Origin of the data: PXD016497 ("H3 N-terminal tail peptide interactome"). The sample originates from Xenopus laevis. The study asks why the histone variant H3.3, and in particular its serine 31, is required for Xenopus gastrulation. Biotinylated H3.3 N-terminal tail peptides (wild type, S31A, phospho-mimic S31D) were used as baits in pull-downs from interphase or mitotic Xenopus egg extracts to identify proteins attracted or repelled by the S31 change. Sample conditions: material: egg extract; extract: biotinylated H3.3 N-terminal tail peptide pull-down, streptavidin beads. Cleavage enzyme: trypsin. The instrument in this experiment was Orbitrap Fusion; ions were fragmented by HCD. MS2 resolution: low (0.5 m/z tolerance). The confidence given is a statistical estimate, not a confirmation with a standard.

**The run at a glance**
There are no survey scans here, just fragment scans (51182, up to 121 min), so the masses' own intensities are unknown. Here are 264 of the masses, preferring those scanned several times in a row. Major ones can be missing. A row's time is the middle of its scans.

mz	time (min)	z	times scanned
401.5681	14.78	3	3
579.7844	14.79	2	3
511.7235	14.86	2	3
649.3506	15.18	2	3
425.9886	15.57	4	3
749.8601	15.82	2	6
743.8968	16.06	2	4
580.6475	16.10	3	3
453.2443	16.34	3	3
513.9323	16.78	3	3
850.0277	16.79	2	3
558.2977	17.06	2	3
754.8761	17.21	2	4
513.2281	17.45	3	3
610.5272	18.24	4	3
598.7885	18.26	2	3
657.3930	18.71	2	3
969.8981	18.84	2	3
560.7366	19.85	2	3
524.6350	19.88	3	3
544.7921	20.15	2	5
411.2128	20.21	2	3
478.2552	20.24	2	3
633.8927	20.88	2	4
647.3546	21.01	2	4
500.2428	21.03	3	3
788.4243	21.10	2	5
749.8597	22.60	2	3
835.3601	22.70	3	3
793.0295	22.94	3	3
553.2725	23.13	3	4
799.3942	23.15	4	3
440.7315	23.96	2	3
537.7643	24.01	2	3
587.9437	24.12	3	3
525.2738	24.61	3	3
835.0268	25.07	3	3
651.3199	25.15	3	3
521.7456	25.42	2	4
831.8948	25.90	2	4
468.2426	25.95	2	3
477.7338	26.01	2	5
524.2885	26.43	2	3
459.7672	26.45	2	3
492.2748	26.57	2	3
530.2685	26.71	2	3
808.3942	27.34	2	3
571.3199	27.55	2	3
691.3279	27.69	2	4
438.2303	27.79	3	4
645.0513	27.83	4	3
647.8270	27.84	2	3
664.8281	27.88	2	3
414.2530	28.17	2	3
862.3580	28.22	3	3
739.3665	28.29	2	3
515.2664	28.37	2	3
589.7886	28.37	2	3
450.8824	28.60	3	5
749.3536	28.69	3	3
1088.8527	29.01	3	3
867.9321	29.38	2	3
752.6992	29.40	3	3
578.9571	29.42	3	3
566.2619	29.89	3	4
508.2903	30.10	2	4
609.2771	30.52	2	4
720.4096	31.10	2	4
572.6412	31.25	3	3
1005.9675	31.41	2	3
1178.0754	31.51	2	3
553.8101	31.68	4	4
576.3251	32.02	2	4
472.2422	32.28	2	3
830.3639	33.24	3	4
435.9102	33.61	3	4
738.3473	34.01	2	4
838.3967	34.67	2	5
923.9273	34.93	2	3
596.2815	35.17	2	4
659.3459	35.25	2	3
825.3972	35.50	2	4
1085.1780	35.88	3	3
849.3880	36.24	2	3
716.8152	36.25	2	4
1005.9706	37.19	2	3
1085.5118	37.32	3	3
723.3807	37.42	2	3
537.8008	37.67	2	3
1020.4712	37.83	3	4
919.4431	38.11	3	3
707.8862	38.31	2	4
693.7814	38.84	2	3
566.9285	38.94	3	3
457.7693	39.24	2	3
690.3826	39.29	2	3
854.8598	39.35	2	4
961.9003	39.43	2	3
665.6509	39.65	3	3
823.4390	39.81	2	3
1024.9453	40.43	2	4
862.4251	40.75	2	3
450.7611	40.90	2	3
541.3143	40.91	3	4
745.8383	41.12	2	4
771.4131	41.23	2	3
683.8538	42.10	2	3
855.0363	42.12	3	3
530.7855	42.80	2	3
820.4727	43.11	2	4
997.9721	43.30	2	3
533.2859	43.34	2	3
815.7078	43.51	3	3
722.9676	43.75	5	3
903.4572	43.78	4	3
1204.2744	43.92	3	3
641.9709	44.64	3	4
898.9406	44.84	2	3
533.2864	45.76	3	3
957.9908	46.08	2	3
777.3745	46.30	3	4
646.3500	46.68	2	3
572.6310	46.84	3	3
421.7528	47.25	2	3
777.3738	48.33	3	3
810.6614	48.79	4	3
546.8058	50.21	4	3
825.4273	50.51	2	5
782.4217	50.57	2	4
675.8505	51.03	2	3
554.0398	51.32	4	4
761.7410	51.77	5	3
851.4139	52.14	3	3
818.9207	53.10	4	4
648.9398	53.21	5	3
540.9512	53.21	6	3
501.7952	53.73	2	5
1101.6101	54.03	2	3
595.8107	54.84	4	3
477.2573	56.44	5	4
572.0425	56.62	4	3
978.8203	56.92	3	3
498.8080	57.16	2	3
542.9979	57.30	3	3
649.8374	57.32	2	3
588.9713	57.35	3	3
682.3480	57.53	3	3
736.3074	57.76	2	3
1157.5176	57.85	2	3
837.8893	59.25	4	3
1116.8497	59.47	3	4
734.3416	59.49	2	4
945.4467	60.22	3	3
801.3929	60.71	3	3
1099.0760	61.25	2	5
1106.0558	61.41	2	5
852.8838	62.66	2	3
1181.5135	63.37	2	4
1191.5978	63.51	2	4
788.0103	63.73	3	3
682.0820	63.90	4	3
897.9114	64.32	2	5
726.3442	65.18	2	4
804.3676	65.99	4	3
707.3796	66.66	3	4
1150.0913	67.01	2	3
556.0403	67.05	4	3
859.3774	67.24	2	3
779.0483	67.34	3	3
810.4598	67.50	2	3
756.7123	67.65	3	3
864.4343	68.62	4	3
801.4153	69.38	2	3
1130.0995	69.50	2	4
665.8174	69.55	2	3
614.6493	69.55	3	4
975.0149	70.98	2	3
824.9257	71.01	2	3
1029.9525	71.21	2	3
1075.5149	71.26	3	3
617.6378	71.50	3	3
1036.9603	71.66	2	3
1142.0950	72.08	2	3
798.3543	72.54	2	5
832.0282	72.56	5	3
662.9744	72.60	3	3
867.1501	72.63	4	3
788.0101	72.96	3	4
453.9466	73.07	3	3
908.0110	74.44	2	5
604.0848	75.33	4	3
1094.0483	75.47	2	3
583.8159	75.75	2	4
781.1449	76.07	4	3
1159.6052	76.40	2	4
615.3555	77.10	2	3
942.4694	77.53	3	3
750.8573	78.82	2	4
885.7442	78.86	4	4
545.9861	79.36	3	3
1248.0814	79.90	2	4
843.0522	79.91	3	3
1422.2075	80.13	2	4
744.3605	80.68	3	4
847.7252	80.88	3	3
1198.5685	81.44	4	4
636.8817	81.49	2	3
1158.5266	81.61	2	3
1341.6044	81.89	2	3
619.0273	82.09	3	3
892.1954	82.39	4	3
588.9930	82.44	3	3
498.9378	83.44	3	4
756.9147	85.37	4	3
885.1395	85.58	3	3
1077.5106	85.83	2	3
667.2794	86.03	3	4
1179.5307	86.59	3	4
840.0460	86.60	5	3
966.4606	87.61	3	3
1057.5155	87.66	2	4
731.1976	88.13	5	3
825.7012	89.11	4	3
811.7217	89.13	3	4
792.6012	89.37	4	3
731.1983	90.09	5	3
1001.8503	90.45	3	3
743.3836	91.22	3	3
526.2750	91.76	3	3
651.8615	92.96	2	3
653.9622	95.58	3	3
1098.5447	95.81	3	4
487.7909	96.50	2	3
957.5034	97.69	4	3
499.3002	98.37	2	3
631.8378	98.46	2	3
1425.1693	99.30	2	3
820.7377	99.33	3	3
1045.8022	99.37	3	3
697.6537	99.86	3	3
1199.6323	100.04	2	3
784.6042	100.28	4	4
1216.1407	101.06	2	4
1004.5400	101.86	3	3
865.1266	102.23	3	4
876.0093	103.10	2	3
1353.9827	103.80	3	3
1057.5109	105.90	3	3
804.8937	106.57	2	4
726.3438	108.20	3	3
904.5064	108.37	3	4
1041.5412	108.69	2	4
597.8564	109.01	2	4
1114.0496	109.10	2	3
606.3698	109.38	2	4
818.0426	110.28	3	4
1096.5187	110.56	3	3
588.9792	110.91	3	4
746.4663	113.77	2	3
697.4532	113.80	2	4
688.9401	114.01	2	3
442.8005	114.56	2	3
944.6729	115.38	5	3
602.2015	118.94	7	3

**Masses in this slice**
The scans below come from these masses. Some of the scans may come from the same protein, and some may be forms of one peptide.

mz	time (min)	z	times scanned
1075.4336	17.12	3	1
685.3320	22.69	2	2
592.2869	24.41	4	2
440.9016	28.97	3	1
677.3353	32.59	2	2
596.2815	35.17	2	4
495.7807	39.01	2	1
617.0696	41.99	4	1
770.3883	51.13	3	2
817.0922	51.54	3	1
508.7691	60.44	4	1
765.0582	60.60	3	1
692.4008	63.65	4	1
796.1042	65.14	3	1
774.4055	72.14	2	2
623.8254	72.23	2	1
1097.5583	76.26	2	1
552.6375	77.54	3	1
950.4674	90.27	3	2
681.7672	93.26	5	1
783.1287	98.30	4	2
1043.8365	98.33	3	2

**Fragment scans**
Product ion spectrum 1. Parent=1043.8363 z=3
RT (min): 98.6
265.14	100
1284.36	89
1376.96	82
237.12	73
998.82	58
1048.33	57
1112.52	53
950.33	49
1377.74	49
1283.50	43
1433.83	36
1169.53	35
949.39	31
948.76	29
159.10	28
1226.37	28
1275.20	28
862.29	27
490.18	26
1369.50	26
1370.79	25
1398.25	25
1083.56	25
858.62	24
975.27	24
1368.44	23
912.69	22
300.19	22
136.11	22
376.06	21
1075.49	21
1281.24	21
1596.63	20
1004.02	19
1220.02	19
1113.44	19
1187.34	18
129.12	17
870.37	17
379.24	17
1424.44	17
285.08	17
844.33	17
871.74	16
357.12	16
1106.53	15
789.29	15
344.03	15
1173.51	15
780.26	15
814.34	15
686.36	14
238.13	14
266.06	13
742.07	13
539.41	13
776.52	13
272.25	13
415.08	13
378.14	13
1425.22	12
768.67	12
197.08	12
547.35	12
Peak labels: y4 490.18, y7 862.29, y8 975.27, y9 1112.52, y11 1369.50, y12++ 742.07, y15++ 949.39, y16++ 998.82, y17++ 1048.33, y19++ 1169.53, y20++ 1226.37, y21++ 1283.50, y22++ 1376.96, b2 265.14, b3 378.14, y3-H2O 357.12, y7-H2O 844.33, a2 237.12, a9 1106.53, immonium Y 136.11, immonium W 159.10, y9 13C 1113.44
Shortlist:
  TYLWDNNQVVVEWLEKHLNEEDEAR: 99%
Source protein: acetyl-CoA carboxylase (LOC108715603, A0A1L8HZX3)

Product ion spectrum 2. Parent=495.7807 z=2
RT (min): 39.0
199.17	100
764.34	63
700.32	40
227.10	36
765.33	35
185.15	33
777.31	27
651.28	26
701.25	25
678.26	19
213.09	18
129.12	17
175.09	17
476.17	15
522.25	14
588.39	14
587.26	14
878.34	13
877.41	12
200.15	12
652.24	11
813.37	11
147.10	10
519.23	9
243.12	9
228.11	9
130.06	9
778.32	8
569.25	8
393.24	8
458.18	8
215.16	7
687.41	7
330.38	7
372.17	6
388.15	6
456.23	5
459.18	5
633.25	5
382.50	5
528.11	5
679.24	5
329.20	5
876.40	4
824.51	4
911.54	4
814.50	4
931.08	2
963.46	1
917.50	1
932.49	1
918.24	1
Peak labels: y1 147.10, y3 393.24, y4 522.25, y5 651.28, y6 764.34, y7 877.41, b2 227.10, y1-H2O 129.12, y5-H2O 633.25, a2 199.17, y5 13C 652.24, y6 13C 765.33
Shortlist:
  LLLEEM(+15.99)VK: 99%
Source protein: acetyl-CoA carboxylase (LOC108715603, A0A1L8HZX3)

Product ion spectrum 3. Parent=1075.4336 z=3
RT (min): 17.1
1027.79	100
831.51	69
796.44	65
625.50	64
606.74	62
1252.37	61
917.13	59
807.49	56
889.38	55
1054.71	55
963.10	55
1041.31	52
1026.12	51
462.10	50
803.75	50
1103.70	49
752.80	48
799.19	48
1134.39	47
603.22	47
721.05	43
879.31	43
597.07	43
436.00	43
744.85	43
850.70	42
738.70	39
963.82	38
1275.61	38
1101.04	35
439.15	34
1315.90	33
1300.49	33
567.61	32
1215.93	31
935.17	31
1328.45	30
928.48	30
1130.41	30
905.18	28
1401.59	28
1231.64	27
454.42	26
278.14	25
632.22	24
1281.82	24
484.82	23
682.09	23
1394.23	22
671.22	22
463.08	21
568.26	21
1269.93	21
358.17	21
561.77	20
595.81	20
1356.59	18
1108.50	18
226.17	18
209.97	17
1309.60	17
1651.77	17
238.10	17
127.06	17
Peak labels: no assignments
Shortlist: unidentified

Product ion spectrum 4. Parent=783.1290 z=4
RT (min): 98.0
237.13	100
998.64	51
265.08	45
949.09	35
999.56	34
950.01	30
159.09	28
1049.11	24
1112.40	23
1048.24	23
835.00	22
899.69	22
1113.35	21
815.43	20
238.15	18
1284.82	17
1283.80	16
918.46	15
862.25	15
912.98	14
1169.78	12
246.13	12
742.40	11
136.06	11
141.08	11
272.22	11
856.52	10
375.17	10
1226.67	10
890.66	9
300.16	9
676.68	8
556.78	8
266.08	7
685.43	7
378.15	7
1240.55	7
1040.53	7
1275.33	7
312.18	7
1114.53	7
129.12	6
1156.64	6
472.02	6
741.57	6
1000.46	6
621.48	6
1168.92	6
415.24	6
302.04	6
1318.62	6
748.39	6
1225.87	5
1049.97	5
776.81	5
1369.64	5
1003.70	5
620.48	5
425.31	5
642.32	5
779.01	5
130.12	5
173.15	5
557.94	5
The same neutral mass as scan 1, at another charge. The peaks in common include that scan's b3, y7, y9, y11, y15++, y16++, y17++ and y21++.
Peak labels: y2 246.13, y3 375.17, y6 748.39, y7 862.25, y9 1112.40, y10 1240.55, y11 1369.64, y11++ 685.43, y13++ 835.00, y14++ 899.69, y15++ 949.09, y16++ 998.64, y17++ 1048.24, y19++ 1168.92, y21++ 1283.80, y22+++ 918.46, b2 265.08, b3 378.15, y4-H2O 472.02, b13-H2O++ 815.43, a2 237.13, immonium Y 136.06, immonium W 159.09
Shortlist:
  TYLWDNNQVVVEWLEKHLNEEDEAR: 99%
Source protein: acetyl-CoA carboxylase (LOC108715603, A0A1L8HZX3)

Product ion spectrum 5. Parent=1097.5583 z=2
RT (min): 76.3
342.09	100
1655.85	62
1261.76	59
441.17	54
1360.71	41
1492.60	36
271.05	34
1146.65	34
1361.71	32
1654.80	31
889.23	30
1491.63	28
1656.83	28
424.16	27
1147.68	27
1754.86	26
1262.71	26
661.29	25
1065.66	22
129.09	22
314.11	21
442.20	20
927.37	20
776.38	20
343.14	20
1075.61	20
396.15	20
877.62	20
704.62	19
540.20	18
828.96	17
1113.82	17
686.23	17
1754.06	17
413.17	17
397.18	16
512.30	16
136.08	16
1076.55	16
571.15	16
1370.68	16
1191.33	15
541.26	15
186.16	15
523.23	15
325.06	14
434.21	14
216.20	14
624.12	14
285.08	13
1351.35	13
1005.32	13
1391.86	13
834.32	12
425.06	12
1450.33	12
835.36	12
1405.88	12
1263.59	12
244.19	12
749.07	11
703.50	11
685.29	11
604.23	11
Peak labels: y4 434.21, y6 661.29, y7 776.38, y8 889.23, y10 1075.61, y11 1146.65, y12 1261.76, y13 1360.71, y14 1491.63, y15 1654.80, y16 1754.06, y16++ 877.62, b3 271.05, b4 342.09, b5 441.17, b6 540.20, b7 703.50, b8 834.32, b4-NH3 325.06, b5-NH3 424.16, b6-NH3 523.23, b7-H2O 685.29, b7-NH3 686.23, a4 314.11, a5 413.17, a6 512.30, a2 or y1-H2O 129.09, immonium Y 136.08, b5 13C 442.20, y10 13C 1076.55, y11 13C 1147.68, y12 13C 1262.71, y13 13C 1361.71
Shortlist:
  GVNAVVYMVDAADLDKVEASK: 99%
Source protein: MGC114718 protein (arl10b.L, Q52KX1)

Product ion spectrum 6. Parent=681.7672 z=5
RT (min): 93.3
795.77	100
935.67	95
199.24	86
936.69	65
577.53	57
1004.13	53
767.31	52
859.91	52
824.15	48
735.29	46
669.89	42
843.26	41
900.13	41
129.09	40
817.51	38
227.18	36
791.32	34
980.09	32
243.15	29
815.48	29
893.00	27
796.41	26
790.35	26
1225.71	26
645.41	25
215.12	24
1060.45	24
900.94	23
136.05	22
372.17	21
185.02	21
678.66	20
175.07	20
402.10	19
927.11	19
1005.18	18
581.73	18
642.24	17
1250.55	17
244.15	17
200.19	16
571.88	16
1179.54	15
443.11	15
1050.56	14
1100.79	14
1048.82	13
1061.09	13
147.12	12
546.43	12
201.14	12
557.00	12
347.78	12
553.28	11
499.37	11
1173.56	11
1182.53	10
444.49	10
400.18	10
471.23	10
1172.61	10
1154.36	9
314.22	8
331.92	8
Peak labels: y1 175.07, y3 444.49, y5++ 331.92, y6 790.35, y9++ 577.53, y14++ 843.26, y15++ 900.13, y16++ 935.67, y17++ 1004.13, y17+++ 669.89, y21+++ 817.51, y22+++ 859.91, y23+++ 893.00, b2 227.18, b10 1172.61, y2-NH3 314.22, y5-NH3 645.41, a2 199.24
Shortlist:
  LLLEEMVKSEILHANSELSDIHIQSMLRR: 99%
Source protein: acetyl-CoA carboxylase (LOC108715603, A0A1L8HZX3)

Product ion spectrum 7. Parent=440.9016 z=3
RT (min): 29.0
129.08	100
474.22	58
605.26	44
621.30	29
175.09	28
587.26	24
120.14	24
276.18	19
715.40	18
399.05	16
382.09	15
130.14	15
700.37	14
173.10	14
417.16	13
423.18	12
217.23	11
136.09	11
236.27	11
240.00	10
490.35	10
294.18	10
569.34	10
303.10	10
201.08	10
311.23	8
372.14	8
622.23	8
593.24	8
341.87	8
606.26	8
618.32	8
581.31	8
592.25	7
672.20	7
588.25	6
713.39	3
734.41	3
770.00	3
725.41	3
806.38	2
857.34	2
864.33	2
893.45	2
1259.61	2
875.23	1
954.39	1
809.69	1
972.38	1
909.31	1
Peak labels: y1 175.09, y2 303.10, y3 417.16, y4 474.22, y5 621.30, y5++ 311.23, y6 734.41, b5 587.26, b5++ 294.18, b6 700.37, y7-H2O++ 423.18, b5-H2O 569.34, b6-H2O++ 341.87, immonium F 120.14, b5 13C 588.25, y5 13C 622.23
Shortlist:
  KELSELFGNQR: 99%
Source protein: Peroxiredoxin-5 (XELAEV_18022201mg, A0A974HNH0)

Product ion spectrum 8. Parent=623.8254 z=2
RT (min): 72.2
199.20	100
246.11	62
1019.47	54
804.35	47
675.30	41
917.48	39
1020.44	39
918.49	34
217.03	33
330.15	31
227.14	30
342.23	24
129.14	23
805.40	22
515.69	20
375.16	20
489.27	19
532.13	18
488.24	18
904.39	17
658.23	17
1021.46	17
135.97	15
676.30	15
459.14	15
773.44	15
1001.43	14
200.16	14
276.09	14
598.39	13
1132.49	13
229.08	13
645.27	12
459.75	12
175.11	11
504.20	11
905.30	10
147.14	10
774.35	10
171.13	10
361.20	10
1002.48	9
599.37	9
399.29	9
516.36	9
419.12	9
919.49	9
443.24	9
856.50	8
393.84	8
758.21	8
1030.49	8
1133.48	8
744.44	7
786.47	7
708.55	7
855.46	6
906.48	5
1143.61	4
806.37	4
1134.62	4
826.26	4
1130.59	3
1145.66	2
Peak labels: y1 175.11, y2 246.11, y3 361.20, y4 489.27, y5 675.30, y6 804.35, y7 917.48, y7++ 459.14, y8 1030.49, y8++ 515.69, y9 1145.66, b2 217.03, b3 330.15, b4 443.24, b6 758.21, b8 1001.43, y2-NH3 229.08, y6-H2O 786.47, y5 13C 676.30, y6 13C 805.40, b8 13C 1002.48
Shortlist:
  TDILEWKDAR: 99%
Source protein: acetyl-CoA carboxylase (LOC108715603, A0A1L8HZX3)

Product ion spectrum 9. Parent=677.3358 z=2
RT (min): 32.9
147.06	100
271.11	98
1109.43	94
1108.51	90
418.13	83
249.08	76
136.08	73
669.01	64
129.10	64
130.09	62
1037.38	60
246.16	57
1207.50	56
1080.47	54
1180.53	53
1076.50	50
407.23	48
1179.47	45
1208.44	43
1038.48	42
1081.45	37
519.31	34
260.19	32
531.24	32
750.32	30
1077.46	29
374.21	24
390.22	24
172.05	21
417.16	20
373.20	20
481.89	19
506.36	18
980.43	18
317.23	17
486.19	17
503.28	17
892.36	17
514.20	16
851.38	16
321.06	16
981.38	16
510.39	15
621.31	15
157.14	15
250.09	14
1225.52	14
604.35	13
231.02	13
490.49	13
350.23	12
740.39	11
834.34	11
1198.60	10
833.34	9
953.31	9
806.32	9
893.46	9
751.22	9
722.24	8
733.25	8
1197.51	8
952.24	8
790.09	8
Peak labels: y1 147.06, y2 246.16, y3 317.23, y4 374.21, y5 503.28, y9++ 506.36, y10 1197.51, b4 621.31, b5 750.32, b6 851.38, b7 980.43, b8 1037.38, b8++ 519.31, b9 1108.51, b10 1207.50, y5-NH3 486.19, b6-H2O 833.34, b6-NH3 834.34, a1 129.10, a7 952.24, y7 or b5-NH3 733.25, b5 13C 751.22, b8 13C 1038.48, b10 13C 1208.44
Shortlist:
  RWFMETEGAVK: 99%
Source protein: acetyl-CoA carboxylase (LOC108715603, A0A1L8HZX3)

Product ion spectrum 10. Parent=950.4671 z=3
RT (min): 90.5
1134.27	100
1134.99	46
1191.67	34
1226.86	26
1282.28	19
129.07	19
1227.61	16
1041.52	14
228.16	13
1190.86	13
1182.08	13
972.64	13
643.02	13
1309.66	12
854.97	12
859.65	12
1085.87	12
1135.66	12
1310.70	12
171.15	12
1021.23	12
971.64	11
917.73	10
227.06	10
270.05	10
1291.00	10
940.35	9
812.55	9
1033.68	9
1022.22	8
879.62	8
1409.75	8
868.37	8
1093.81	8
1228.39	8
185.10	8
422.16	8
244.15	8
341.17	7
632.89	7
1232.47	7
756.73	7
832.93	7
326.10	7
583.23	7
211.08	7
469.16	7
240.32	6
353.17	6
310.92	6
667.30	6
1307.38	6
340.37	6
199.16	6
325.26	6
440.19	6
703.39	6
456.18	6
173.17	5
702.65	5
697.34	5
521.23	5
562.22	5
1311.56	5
Peak labels: y5 562.22, y7 812.55, y8 940.35, y9 1041.52, y9++ 521.23, y11 1309.66, y17++ 971.64, y18++ 1021.23, y19++ 1085.87, y20++ 1134.27, y21++ 1190.86, y22++ 1226.86, y23++ 1291.00, b2 171.15, b3 270.05, b5 469.16, b6 583.23, y21-H2O++ 1182.08, b21-H2O++ 1135.66, y11 13C 1310.70
Shortlist:
  GLVQANPEVAMDCIVHMTQHITSAQR: 99%
Source protein: acetyl-CoA carboxylase (LOC108715603, A0A1L8HZX3)

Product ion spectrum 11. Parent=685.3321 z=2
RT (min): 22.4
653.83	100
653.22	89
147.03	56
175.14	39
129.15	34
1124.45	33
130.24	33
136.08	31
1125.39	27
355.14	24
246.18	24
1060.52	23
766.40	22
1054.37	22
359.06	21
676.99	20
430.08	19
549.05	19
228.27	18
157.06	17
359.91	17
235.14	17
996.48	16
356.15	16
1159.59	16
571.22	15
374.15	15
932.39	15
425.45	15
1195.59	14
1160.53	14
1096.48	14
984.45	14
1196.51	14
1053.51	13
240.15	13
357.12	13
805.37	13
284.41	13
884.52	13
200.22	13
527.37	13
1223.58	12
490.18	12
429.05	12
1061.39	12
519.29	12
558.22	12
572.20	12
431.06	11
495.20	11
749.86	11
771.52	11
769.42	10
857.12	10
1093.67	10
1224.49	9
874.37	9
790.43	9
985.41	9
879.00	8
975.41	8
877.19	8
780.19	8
Relative to scan 9, the neutral mass is about 15.99 Da heavier. Shared peaks include scan 9's y1, y2 and y4. Moved by the same mass: that scan's b5 to 766.40, b7 to 996.48, b8 to 1053.51, b9 to 1124.45, b10 to 1223.58.
Peak labels: y1 147.03, y2 246.18, y4 374.15, b3 490.18, b5 766.40, b7 996.48, b8 1053.51, b9 1124.45, b10 1223.58, y2-H2O 228.27, a1 129.15, y10-H2O or a10 1195.59, b9 13C 1125.39, b10 13C 1224.49
Shortlist:
  RWFM(+15.99)ETEGAVK: 99%
Source protein: acetyl-CoA carboxylase (LOC108715603, A0A1L8HZX3)

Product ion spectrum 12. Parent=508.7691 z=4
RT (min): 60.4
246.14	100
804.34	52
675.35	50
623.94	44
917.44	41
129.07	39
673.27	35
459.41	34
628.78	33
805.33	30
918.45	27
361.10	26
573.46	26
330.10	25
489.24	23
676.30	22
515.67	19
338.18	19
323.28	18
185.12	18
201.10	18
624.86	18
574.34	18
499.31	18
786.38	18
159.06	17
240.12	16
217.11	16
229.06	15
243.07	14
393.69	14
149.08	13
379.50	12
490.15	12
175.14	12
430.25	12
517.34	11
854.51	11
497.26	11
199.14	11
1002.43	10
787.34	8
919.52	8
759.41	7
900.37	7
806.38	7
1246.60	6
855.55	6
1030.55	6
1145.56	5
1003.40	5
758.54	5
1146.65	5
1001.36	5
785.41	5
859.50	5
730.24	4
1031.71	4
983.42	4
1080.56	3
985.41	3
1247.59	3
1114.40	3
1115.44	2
Against scan 8, the neutral mass is about 785.41 Da heavier. The peaks in common include that scan's y4, y5, y6, y7, y7++, y8, y8++ and y9. Shifted by that mass: that scan's b2 to 1002.43 (b9 here).
Peak labels: y1 175.14, y2 246.14, y3 361.10, y4 489.24, y5 675.35, y6 804.34, y7 917.44, y7++ 459.41, y8 1030.55, y8++ 515.67, y9 1145.56, y9++ 573.46, y10 1246.60, y10++ 623.94, y13++ 758.54, b4 517.34, b6 673.27, b7 786.38, b7++ 393.69, b9 1002.43, y2-NH3 229.06, y7-NH3 900.37, b2-NH3 243.07, b9-NH3 985.41, y5++ or y8-H2O+++ 338.18, immonium W 159.06, y5 13C 676.30, y6 13C 805.33, y7 13C 918.45, b9 13C 1003.40, y8 13C 1031.71, y10 13C 1247.59
Shortlist:
  MQEKGVITDILEWKDAR: 99%
Source protein: acetyl-CoA carboxylase (LOC108715603, A0A1L8HZX3)

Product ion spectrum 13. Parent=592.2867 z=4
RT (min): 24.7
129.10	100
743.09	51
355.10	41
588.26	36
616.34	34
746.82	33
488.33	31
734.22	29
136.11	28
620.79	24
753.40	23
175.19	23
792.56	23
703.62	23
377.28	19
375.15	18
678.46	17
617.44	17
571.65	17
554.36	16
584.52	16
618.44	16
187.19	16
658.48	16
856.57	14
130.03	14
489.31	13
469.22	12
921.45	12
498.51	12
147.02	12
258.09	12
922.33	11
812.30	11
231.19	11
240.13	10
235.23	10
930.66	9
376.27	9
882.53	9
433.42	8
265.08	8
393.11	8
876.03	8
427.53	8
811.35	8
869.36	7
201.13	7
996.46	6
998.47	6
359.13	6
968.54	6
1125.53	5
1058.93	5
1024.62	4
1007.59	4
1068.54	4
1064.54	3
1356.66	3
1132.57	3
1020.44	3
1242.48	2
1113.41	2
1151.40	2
Peak labels: y1 175.19, y3 375.15, y4 488.33, y5 616.34, y6 753.40, y6++ 377.28, y9 1125.53, y10++ 620.79, y11++ 678.46, y13++ 792.56, y14++ 856.57, y17+++ 703.62, y18+++ 746.82, b2 258.09, b14++ 876.03, b14+++ 584.52, y9-H2O++ 554.36, b2-H2O 240.13, a3 393.11, y12++ or b12++ 743.09, y7 or b7 882.53, immonium Y 136.11, y4 13C 489.31, y5 13C 617.44
Shortlist:
  KEYSFKVEDDENEHQLSLR: 99%
Source protein: Nucleophosmin (npm1, P07222)

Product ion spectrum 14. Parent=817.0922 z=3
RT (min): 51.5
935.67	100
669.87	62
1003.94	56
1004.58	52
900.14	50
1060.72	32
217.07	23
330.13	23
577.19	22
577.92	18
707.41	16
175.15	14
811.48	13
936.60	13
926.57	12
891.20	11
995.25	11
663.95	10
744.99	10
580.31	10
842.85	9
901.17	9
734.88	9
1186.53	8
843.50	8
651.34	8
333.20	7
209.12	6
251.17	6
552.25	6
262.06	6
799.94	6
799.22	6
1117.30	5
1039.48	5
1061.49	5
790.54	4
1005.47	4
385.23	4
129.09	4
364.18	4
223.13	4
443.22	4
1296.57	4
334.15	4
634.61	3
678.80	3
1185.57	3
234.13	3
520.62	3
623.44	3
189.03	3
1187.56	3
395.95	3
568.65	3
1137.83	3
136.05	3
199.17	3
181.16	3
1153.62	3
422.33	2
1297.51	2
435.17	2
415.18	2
Against scan 6, the neutral mass is about 955.54 Da lighter. Shared peaks include that scan's y1, y9++, y14++, y15++ and y16++. Moved by the same mass: that scan's b10 to 217.07 (b2 here).
Peak labels: y1 175.15, y6++ 395.95, y9 1153.62, y9++ 577.19, y12++ 734.88, y14++ 842.85, y15++ 900.14, y16++ 935.67, y18++ 1060.72, y19++ 1117.30, b2 217.07, b3 330.13, b4 443.22, b5 580.31, b6 651.34, b12 1296.57, y15-H2O++ 891.20, y16-H2O++ 926.57, b2-H2O 199.17, a2 189.03, b19+++ or y18+++ 707.41, y17++ or b18++ 1003.94, precursor-H2O+++ 811.48, b12 13C 1297.51
Shortlist:
  SEILHANSELSDIHIQSMLRR: 99%
Source protein: acetyl-CoA carboxylase (LOC108715603, A0A1L8HZX3)

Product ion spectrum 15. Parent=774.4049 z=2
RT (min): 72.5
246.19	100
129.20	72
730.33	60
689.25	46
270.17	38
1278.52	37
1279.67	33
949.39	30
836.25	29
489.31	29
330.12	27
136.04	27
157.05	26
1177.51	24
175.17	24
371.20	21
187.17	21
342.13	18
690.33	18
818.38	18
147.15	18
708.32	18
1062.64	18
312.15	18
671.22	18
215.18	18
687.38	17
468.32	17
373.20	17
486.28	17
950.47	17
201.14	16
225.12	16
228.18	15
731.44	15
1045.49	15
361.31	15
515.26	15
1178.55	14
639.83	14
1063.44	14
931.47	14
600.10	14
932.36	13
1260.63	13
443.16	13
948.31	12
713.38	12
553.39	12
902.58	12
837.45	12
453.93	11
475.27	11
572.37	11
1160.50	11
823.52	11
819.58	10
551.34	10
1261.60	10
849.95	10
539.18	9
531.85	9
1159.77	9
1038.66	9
Relative to scan 8, this peptide measures about 301.16 Da heavier. Shared peaks include scan 8's y1, y2, y3 and y4.
Peak labels: y1 175.17, y2 246.19, y3 361.31, y4 489.31, y6 836.25, y7 949.39, y7++ 475.27, y8 1062.64, y8++ 531.85, y9 1177.51, y10 1278.52, y10++ 639.83, b2 157.05, b3 270.17, b4 371.20, b5 486.28, y2-H2O 228.18, y5-H2O 689.25, y6-H2O 818.38, y7-H2O 931.47, y8-NH3 1045.49, y9-NH3 1160.50, y10-H2O 1260.63, b5-H2O 468.32, b8-H2O 823.52, a2 129.20, y5-H2O 13C 690.33, y6-H2O 13C 819.58, y7 13C 950.47, y8 13C 1063.44, y9 13C 1178.55, y10-H2O 13C 1261.60, y10 13C 1279.67
Shortlist:
  GVITDILEW(+31.99)KDAR: 90%
Source protein: acetyl-CoA carboxylase (LOC108715603, A0A1L8HZX3)

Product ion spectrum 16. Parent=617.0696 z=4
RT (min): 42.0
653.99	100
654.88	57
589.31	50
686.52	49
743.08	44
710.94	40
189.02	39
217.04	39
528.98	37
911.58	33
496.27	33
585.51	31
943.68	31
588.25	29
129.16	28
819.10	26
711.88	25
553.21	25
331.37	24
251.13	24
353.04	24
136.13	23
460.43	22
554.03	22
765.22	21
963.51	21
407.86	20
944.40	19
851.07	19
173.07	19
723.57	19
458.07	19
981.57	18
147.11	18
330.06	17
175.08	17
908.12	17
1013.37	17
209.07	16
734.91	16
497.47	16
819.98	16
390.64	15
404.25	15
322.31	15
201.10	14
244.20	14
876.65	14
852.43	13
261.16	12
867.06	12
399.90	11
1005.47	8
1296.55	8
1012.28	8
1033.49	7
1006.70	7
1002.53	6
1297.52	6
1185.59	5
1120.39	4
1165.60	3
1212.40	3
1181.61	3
Relative to scan 14, the neutral mass is about 15.99 Da heavier. The peaks in common include scan 14's b2, b3, b12 and y1. Moved by the same mass, divided by the ion's charge: scan 14's y9++ to 585.51, y12++ to 743.08, y14++ to 851.07, y15++ to 908.12, y16++ to 943.68.
Peak labels: y1 175.08, y2 331.37, y7++ 460.43, y8++ 528.98, y9++ 585.51, y11++ 686.52, y11+++ 458.07, y12++ 743.08, y14++ 851.07, y15++ 908.12, y16++ 943.68, y17++ 1012.28, b2 217.04, b3 330.06, b8 852.43, b9 981.57, b11 1181.61, b12 1296.55, b9-H2O 963.51, b18-H2O++ 1002.53, a2 189.02, b12 13C 1297.52
Shortlist:
  SEILHANSELSDIHIQSM(+15.99)LRR: 99%
Source protein: acetyl-CoA carboxylase (LOC108715603, A0A1L8HZX3)

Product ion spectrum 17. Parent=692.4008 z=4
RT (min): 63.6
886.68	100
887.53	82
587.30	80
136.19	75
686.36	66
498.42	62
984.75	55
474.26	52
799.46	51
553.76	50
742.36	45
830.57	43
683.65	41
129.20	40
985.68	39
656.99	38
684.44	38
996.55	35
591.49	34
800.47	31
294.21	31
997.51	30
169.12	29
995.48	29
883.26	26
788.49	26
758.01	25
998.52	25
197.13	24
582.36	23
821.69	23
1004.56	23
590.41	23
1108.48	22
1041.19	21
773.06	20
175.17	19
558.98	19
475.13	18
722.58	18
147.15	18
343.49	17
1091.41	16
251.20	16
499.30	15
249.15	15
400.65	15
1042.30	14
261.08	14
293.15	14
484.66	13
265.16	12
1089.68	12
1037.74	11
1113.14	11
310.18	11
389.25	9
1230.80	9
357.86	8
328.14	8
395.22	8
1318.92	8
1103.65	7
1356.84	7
Peak labels: y1 175.17, y4 474.26, y5 587.30, y5++ 294.21, y6 686.36, y7 799.46, y9 995.48, y9++ 498.42, y16+++ 590.41, y20++ 1113.14, b2 293.15, b2++ 147.15, b7 883.26, b14+++ 553.76, b15++ 886.68, b15+++ 591.49, b17++ 984.75, b17+++ 656.99, b18++ 1041.19, y20-H2O++ 1103.65, b9-H2O 1108.48, y20+++ or a6 742.36, y4 13C 475.13, y7 13C 800.47
Shortlist:
  YELHNLLDKPQLHGIPVLVLGNKR: 99%
Source protein: MGC114718 protein (arl10b.L, Q52KX1)

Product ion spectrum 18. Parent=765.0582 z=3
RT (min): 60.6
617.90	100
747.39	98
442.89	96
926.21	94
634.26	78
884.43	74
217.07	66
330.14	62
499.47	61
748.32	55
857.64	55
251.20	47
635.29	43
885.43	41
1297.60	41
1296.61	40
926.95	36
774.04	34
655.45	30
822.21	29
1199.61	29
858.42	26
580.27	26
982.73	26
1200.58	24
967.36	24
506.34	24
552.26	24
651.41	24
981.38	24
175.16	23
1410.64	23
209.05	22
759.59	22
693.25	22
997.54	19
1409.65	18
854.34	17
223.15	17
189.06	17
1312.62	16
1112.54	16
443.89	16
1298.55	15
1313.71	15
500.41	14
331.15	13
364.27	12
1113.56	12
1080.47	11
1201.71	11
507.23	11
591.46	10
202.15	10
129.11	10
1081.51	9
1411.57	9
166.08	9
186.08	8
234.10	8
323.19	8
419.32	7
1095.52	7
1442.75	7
Relative to scan 14, the neutral mass is about 156.10 Da lighter. The peaks in common include scan 14's b2, b3, b5, b6, b12 and y1. Shifted by that mass, divided by the ion's charge: that scan's y9 to 997.54 (y8 here), y9++ to 499.47 (y8++ here), y16++ to 857.64 (y15++ here), y18++ to 982.73 (y17++ here).
Peak labels: y1 175.16, y3 419.32, y4 506.34, y5 634.26, y6 747.39, y7 884.43, y7++ 442.89, y8 997.54, y8++ 499.47, y9 1112.54, y10 1199.61, y11 1312.62, y15++ 857.64, y16++ 926.21, y16+++ 617.90, y17++ 982.73, y17+++ 655.45, y18+++ 693.25, b2 217.07, b3 330.14, b5 580.27, b6 651.41, b9 981.38, b12 1296.61, b13 1409.65, b14++ 774.04, y9-NH3 1095.52, a2 189.06, a5 552.26, b11++ or y10-H2O++ 591.46, y4 13C 507.23, y6 13C 748.32, y7 13C 885.43, y9 13C 1113.56, y10 13C 1200.58, b12 13C 1297.60, y11 13C 1313.71
Shortlist:
  SEILHANSELSDIHIQSMLR: 99%
Source protein: acetyl-CoA carboxylase (LOC108715603, A0A1L8HZX3)

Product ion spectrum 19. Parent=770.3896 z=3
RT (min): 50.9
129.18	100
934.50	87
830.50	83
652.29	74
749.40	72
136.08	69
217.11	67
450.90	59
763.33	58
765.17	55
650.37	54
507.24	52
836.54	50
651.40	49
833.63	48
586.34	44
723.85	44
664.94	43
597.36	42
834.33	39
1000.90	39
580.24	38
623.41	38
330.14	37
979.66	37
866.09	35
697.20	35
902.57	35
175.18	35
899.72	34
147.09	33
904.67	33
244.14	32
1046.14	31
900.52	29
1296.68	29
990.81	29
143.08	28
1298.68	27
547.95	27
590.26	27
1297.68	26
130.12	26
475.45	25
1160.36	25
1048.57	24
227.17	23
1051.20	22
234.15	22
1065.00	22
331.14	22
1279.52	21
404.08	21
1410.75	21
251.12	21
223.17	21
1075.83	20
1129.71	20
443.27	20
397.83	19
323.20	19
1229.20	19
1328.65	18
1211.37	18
Relative to scan 18, the neutral mass is about 15.99 Da heavier. The peaks in common include that scan's b2, b3, b5, b12 and y1. Shifted by that mass, divided by the ion's charge: that scan's y5 to 650.37, y6 to 763.33, y7++ to 450.90, y8++ to 507.24, y11 to 1328.65.
Peak labels: y1 175.18, y5 650.37, y6 763.33, y7++ 450.90, y8++ 507.24, y11 1328.65, y11++ 664.94, y17++ 990.81, b2 217.11, b3 330.14, b4 443.27, b5 580.24, b10++ 547.95, b12 1296.68, b12-NH3 1279.52, b12 13C 1297.68
Shortlist:
  SEILHANSELSDIHIQSM(+15.99)LR: 99%
Source protein: acetyl-CoA carboxylase (LOC108715603, A0A1L8HZX3)

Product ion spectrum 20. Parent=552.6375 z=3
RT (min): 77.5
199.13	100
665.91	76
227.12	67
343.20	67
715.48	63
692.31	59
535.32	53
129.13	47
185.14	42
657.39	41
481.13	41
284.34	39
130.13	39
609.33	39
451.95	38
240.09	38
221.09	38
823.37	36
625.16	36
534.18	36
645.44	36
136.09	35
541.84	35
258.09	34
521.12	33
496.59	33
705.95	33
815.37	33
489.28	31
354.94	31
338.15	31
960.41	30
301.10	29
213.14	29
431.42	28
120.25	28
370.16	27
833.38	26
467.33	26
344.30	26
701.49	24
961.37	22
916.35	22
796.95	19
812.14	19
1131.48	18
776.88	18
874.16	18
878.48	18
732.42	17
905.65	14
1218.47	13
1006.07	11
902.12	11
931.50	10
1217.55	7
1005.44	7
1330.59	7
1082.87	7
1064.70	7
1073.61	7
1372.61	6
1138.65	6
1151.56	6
Peak labels: y6 692.31, y7 823.37, y8 960.41, y8++ 481.13, y9 1073.61, y11 1217.55, y11++ 609.33, y12 1330.59, y12++ 665.91, y13++ 715.48, b2 227.12, b8 833.38, b14-H2O++ 732.42, a2 199.13, y8 13C 961.37
Shortlist:
  LLVLSGLHMMEGLSR: 99%
Source protein: ADP-dependent glucokinase isoform X1 (adpgkl.L, A0A1L8GZX9)

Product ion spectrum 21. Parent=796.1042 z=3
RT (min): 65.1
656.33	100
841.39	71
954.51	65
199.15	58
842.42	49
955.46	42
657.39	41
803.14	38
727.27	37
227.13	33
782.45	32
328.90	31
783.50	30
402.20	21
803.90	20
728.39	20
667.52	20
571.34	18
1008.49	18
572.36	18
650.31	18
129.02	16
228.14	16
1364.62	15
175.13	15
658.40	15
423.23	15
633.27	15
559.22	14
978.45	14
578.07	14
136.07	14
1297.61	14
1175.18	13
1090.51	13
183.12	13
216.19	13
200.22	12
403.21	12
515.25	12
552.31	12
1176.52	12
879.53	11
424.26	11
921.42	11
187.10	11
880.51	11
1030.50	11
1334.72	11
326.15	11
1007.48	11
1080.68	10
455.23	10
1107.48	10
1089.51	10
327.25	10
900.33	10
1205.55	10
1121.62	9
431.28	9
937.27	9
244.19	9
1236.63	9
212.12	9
Peak labels: y1 175.13, y3 403.21, y5 559.22, y6 656.33, y6++ 328.90, y7 727.27, y8 841.39, y9 954.51, y12 1297.61, y15++ 803.14, y20++ 1080.68, b2 227.13, b5 571.34, b7 782.45, b8 879.53, b10 1089.51, b12++ 667.52, b6-H2O 650.31, a2 199.15, y6 13C 657.39, y7 13C 728.39, y8 13C 842.42, y9 13C 955.46
Shortlist:
  LLSKEPNPPIDEVINAPGVVER: 99%
Source protein: Importin subunit alpha (kpna6.L, Q70PC5)

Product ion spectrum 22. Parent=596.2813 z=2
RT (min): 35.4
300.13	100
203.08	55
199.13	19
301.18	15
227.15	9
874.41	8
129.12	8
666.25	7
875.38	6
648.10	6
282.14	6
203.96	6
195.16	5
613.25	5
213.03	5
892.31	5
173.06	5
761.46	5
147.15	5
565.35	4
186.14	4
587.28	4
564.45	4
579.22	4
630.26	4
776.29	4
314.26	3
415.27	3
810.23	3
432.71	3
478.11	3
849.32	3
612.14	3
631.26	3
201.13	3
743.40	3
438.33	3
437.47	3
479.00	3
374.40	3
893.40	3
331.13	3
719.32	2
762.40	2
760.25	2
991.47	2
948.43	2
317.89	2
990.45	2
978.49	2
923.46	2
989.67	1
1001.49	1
Peak labels: y2 203.08, y3 300.13, y6 630.26, b2 227.15, b3 314.26, b4 415.27, b8 892.31, y3-H2O 282.14, y6-NH3 613.25, y7-NH3 760.25, y9-NH3 948.43, b8-H2O 874.41, a2 199.13, precursor-H2O++ 587.28, b8 13C 893.40
Shortlist:
  LLSTM(+15.99)DNTPPS: 99%
Source protein: acetyl-CoA carboxylase (LOC108715603, A0A1L8HZX3)

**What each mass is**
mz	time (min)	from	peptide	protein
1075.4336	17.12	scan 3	unknown	-
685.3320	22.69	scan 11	RWFM(+15.99)ETEGAVK	acetyl-CoA carboxylase (A0A1L8HZX3)
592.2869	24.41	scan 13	KEYSFKVEDDENEHQLSLR	npm1
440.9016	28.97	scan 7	KELSELFGNQR	Peroxiredoxin-5 (A0A974HNH0)
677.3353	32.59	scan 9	RWFMETEGAVK	acetyl-CoA carboxylase (A0A1L8HZX3)
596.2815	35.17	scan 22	LLSTM(+15.99)DNTPPS	acetyl-CoA carboxylase (A0A1L8HZX3)
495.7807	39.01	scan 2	LLLEEM(+15.99)VK	acetyl-CoA carboxylase (A0A1L8HZX3)
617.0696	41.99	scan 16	SEILHANSELSDIHIQSM(+15.99)LRR	acetyl-CoA carboxylase (A0A1L8HZX3)
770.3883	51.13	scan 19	SEILHANSELSDIHIQSM(+15.99)LR	acetyl-CoA carboxylase (A0A1L8HZX3)
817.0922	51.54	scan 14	SEILHANSELSDIHIQSMLRR	acetyl-CoA carboxylase (A0A1L8HZX3)
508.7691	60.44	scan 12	MQEKGVITDILEWKDAR	acetyl-CoA carboxylase (A0A1L8HZX3)
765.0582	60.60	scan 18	SEILHANSELSDIHIQSMLR	acetyl-CoA carboxylase (A0A1L8HZX3)
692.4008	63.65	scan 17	YELHNLLDKPQLHGIPVLVLGNKR	arl10b.L
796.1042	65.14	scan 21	LLSKEPNPPIDEVINAPGVVER	kpna6.L
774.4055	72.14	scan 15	GVITDILEW(+31.99)KDAR	acetyl-CoA carboxylase (A0A1L8HZX3)
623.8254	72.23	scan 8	TDILEWKDAR	acetyl-CoA carboxylase (A0A1L8HZX3)
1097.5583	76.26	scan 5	GVNAVVYMVDAADLDKVEASK	arl10b.L
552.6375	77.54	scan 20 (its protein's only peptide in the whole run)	LLVLSGLHMMEGLSR	adpgkl.L (rests on one peptide)
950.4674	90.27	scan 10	GLVQANPEVAMDCIVHMTQHITSAQR	acetyl-CoA carboxylase (A0A1L8HZX3)
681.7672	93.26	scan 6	LLLEEMVKSEILHANSELSDIHIQSMLRR	acetyl-CoA carboxylase (A0A1L8HZX3)
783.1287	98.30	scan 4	TYLWDNNQVVVEWLEKHLNEEDEAR	acetyl-CoA carboxylase (A0A1L8HZX3)
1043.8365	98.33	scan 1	TYLWDNNQVVVEWLEKHLNEEDEAR	acetyl-CoA carboxylase (A0A1L8HZX3)

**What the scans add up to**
- Scans 1, 2, 4, 6, 8, 9, 10, 11, 12, 14, 15, 16, 18, 19 and 22: 11 peptides of acetyl-CoA carboxylase (LOC108715603, A0A1L8HZX3). These scans cover residues 2275-2291, 2301-2364, 2385-2410 and 2416-2426 of its 2426 residues.
- Scans 5 and 17: 2 peptides of MGC114718 protein (arl10b.L, Q52KX1). These scans cover residues 88-132 of its 186 residues.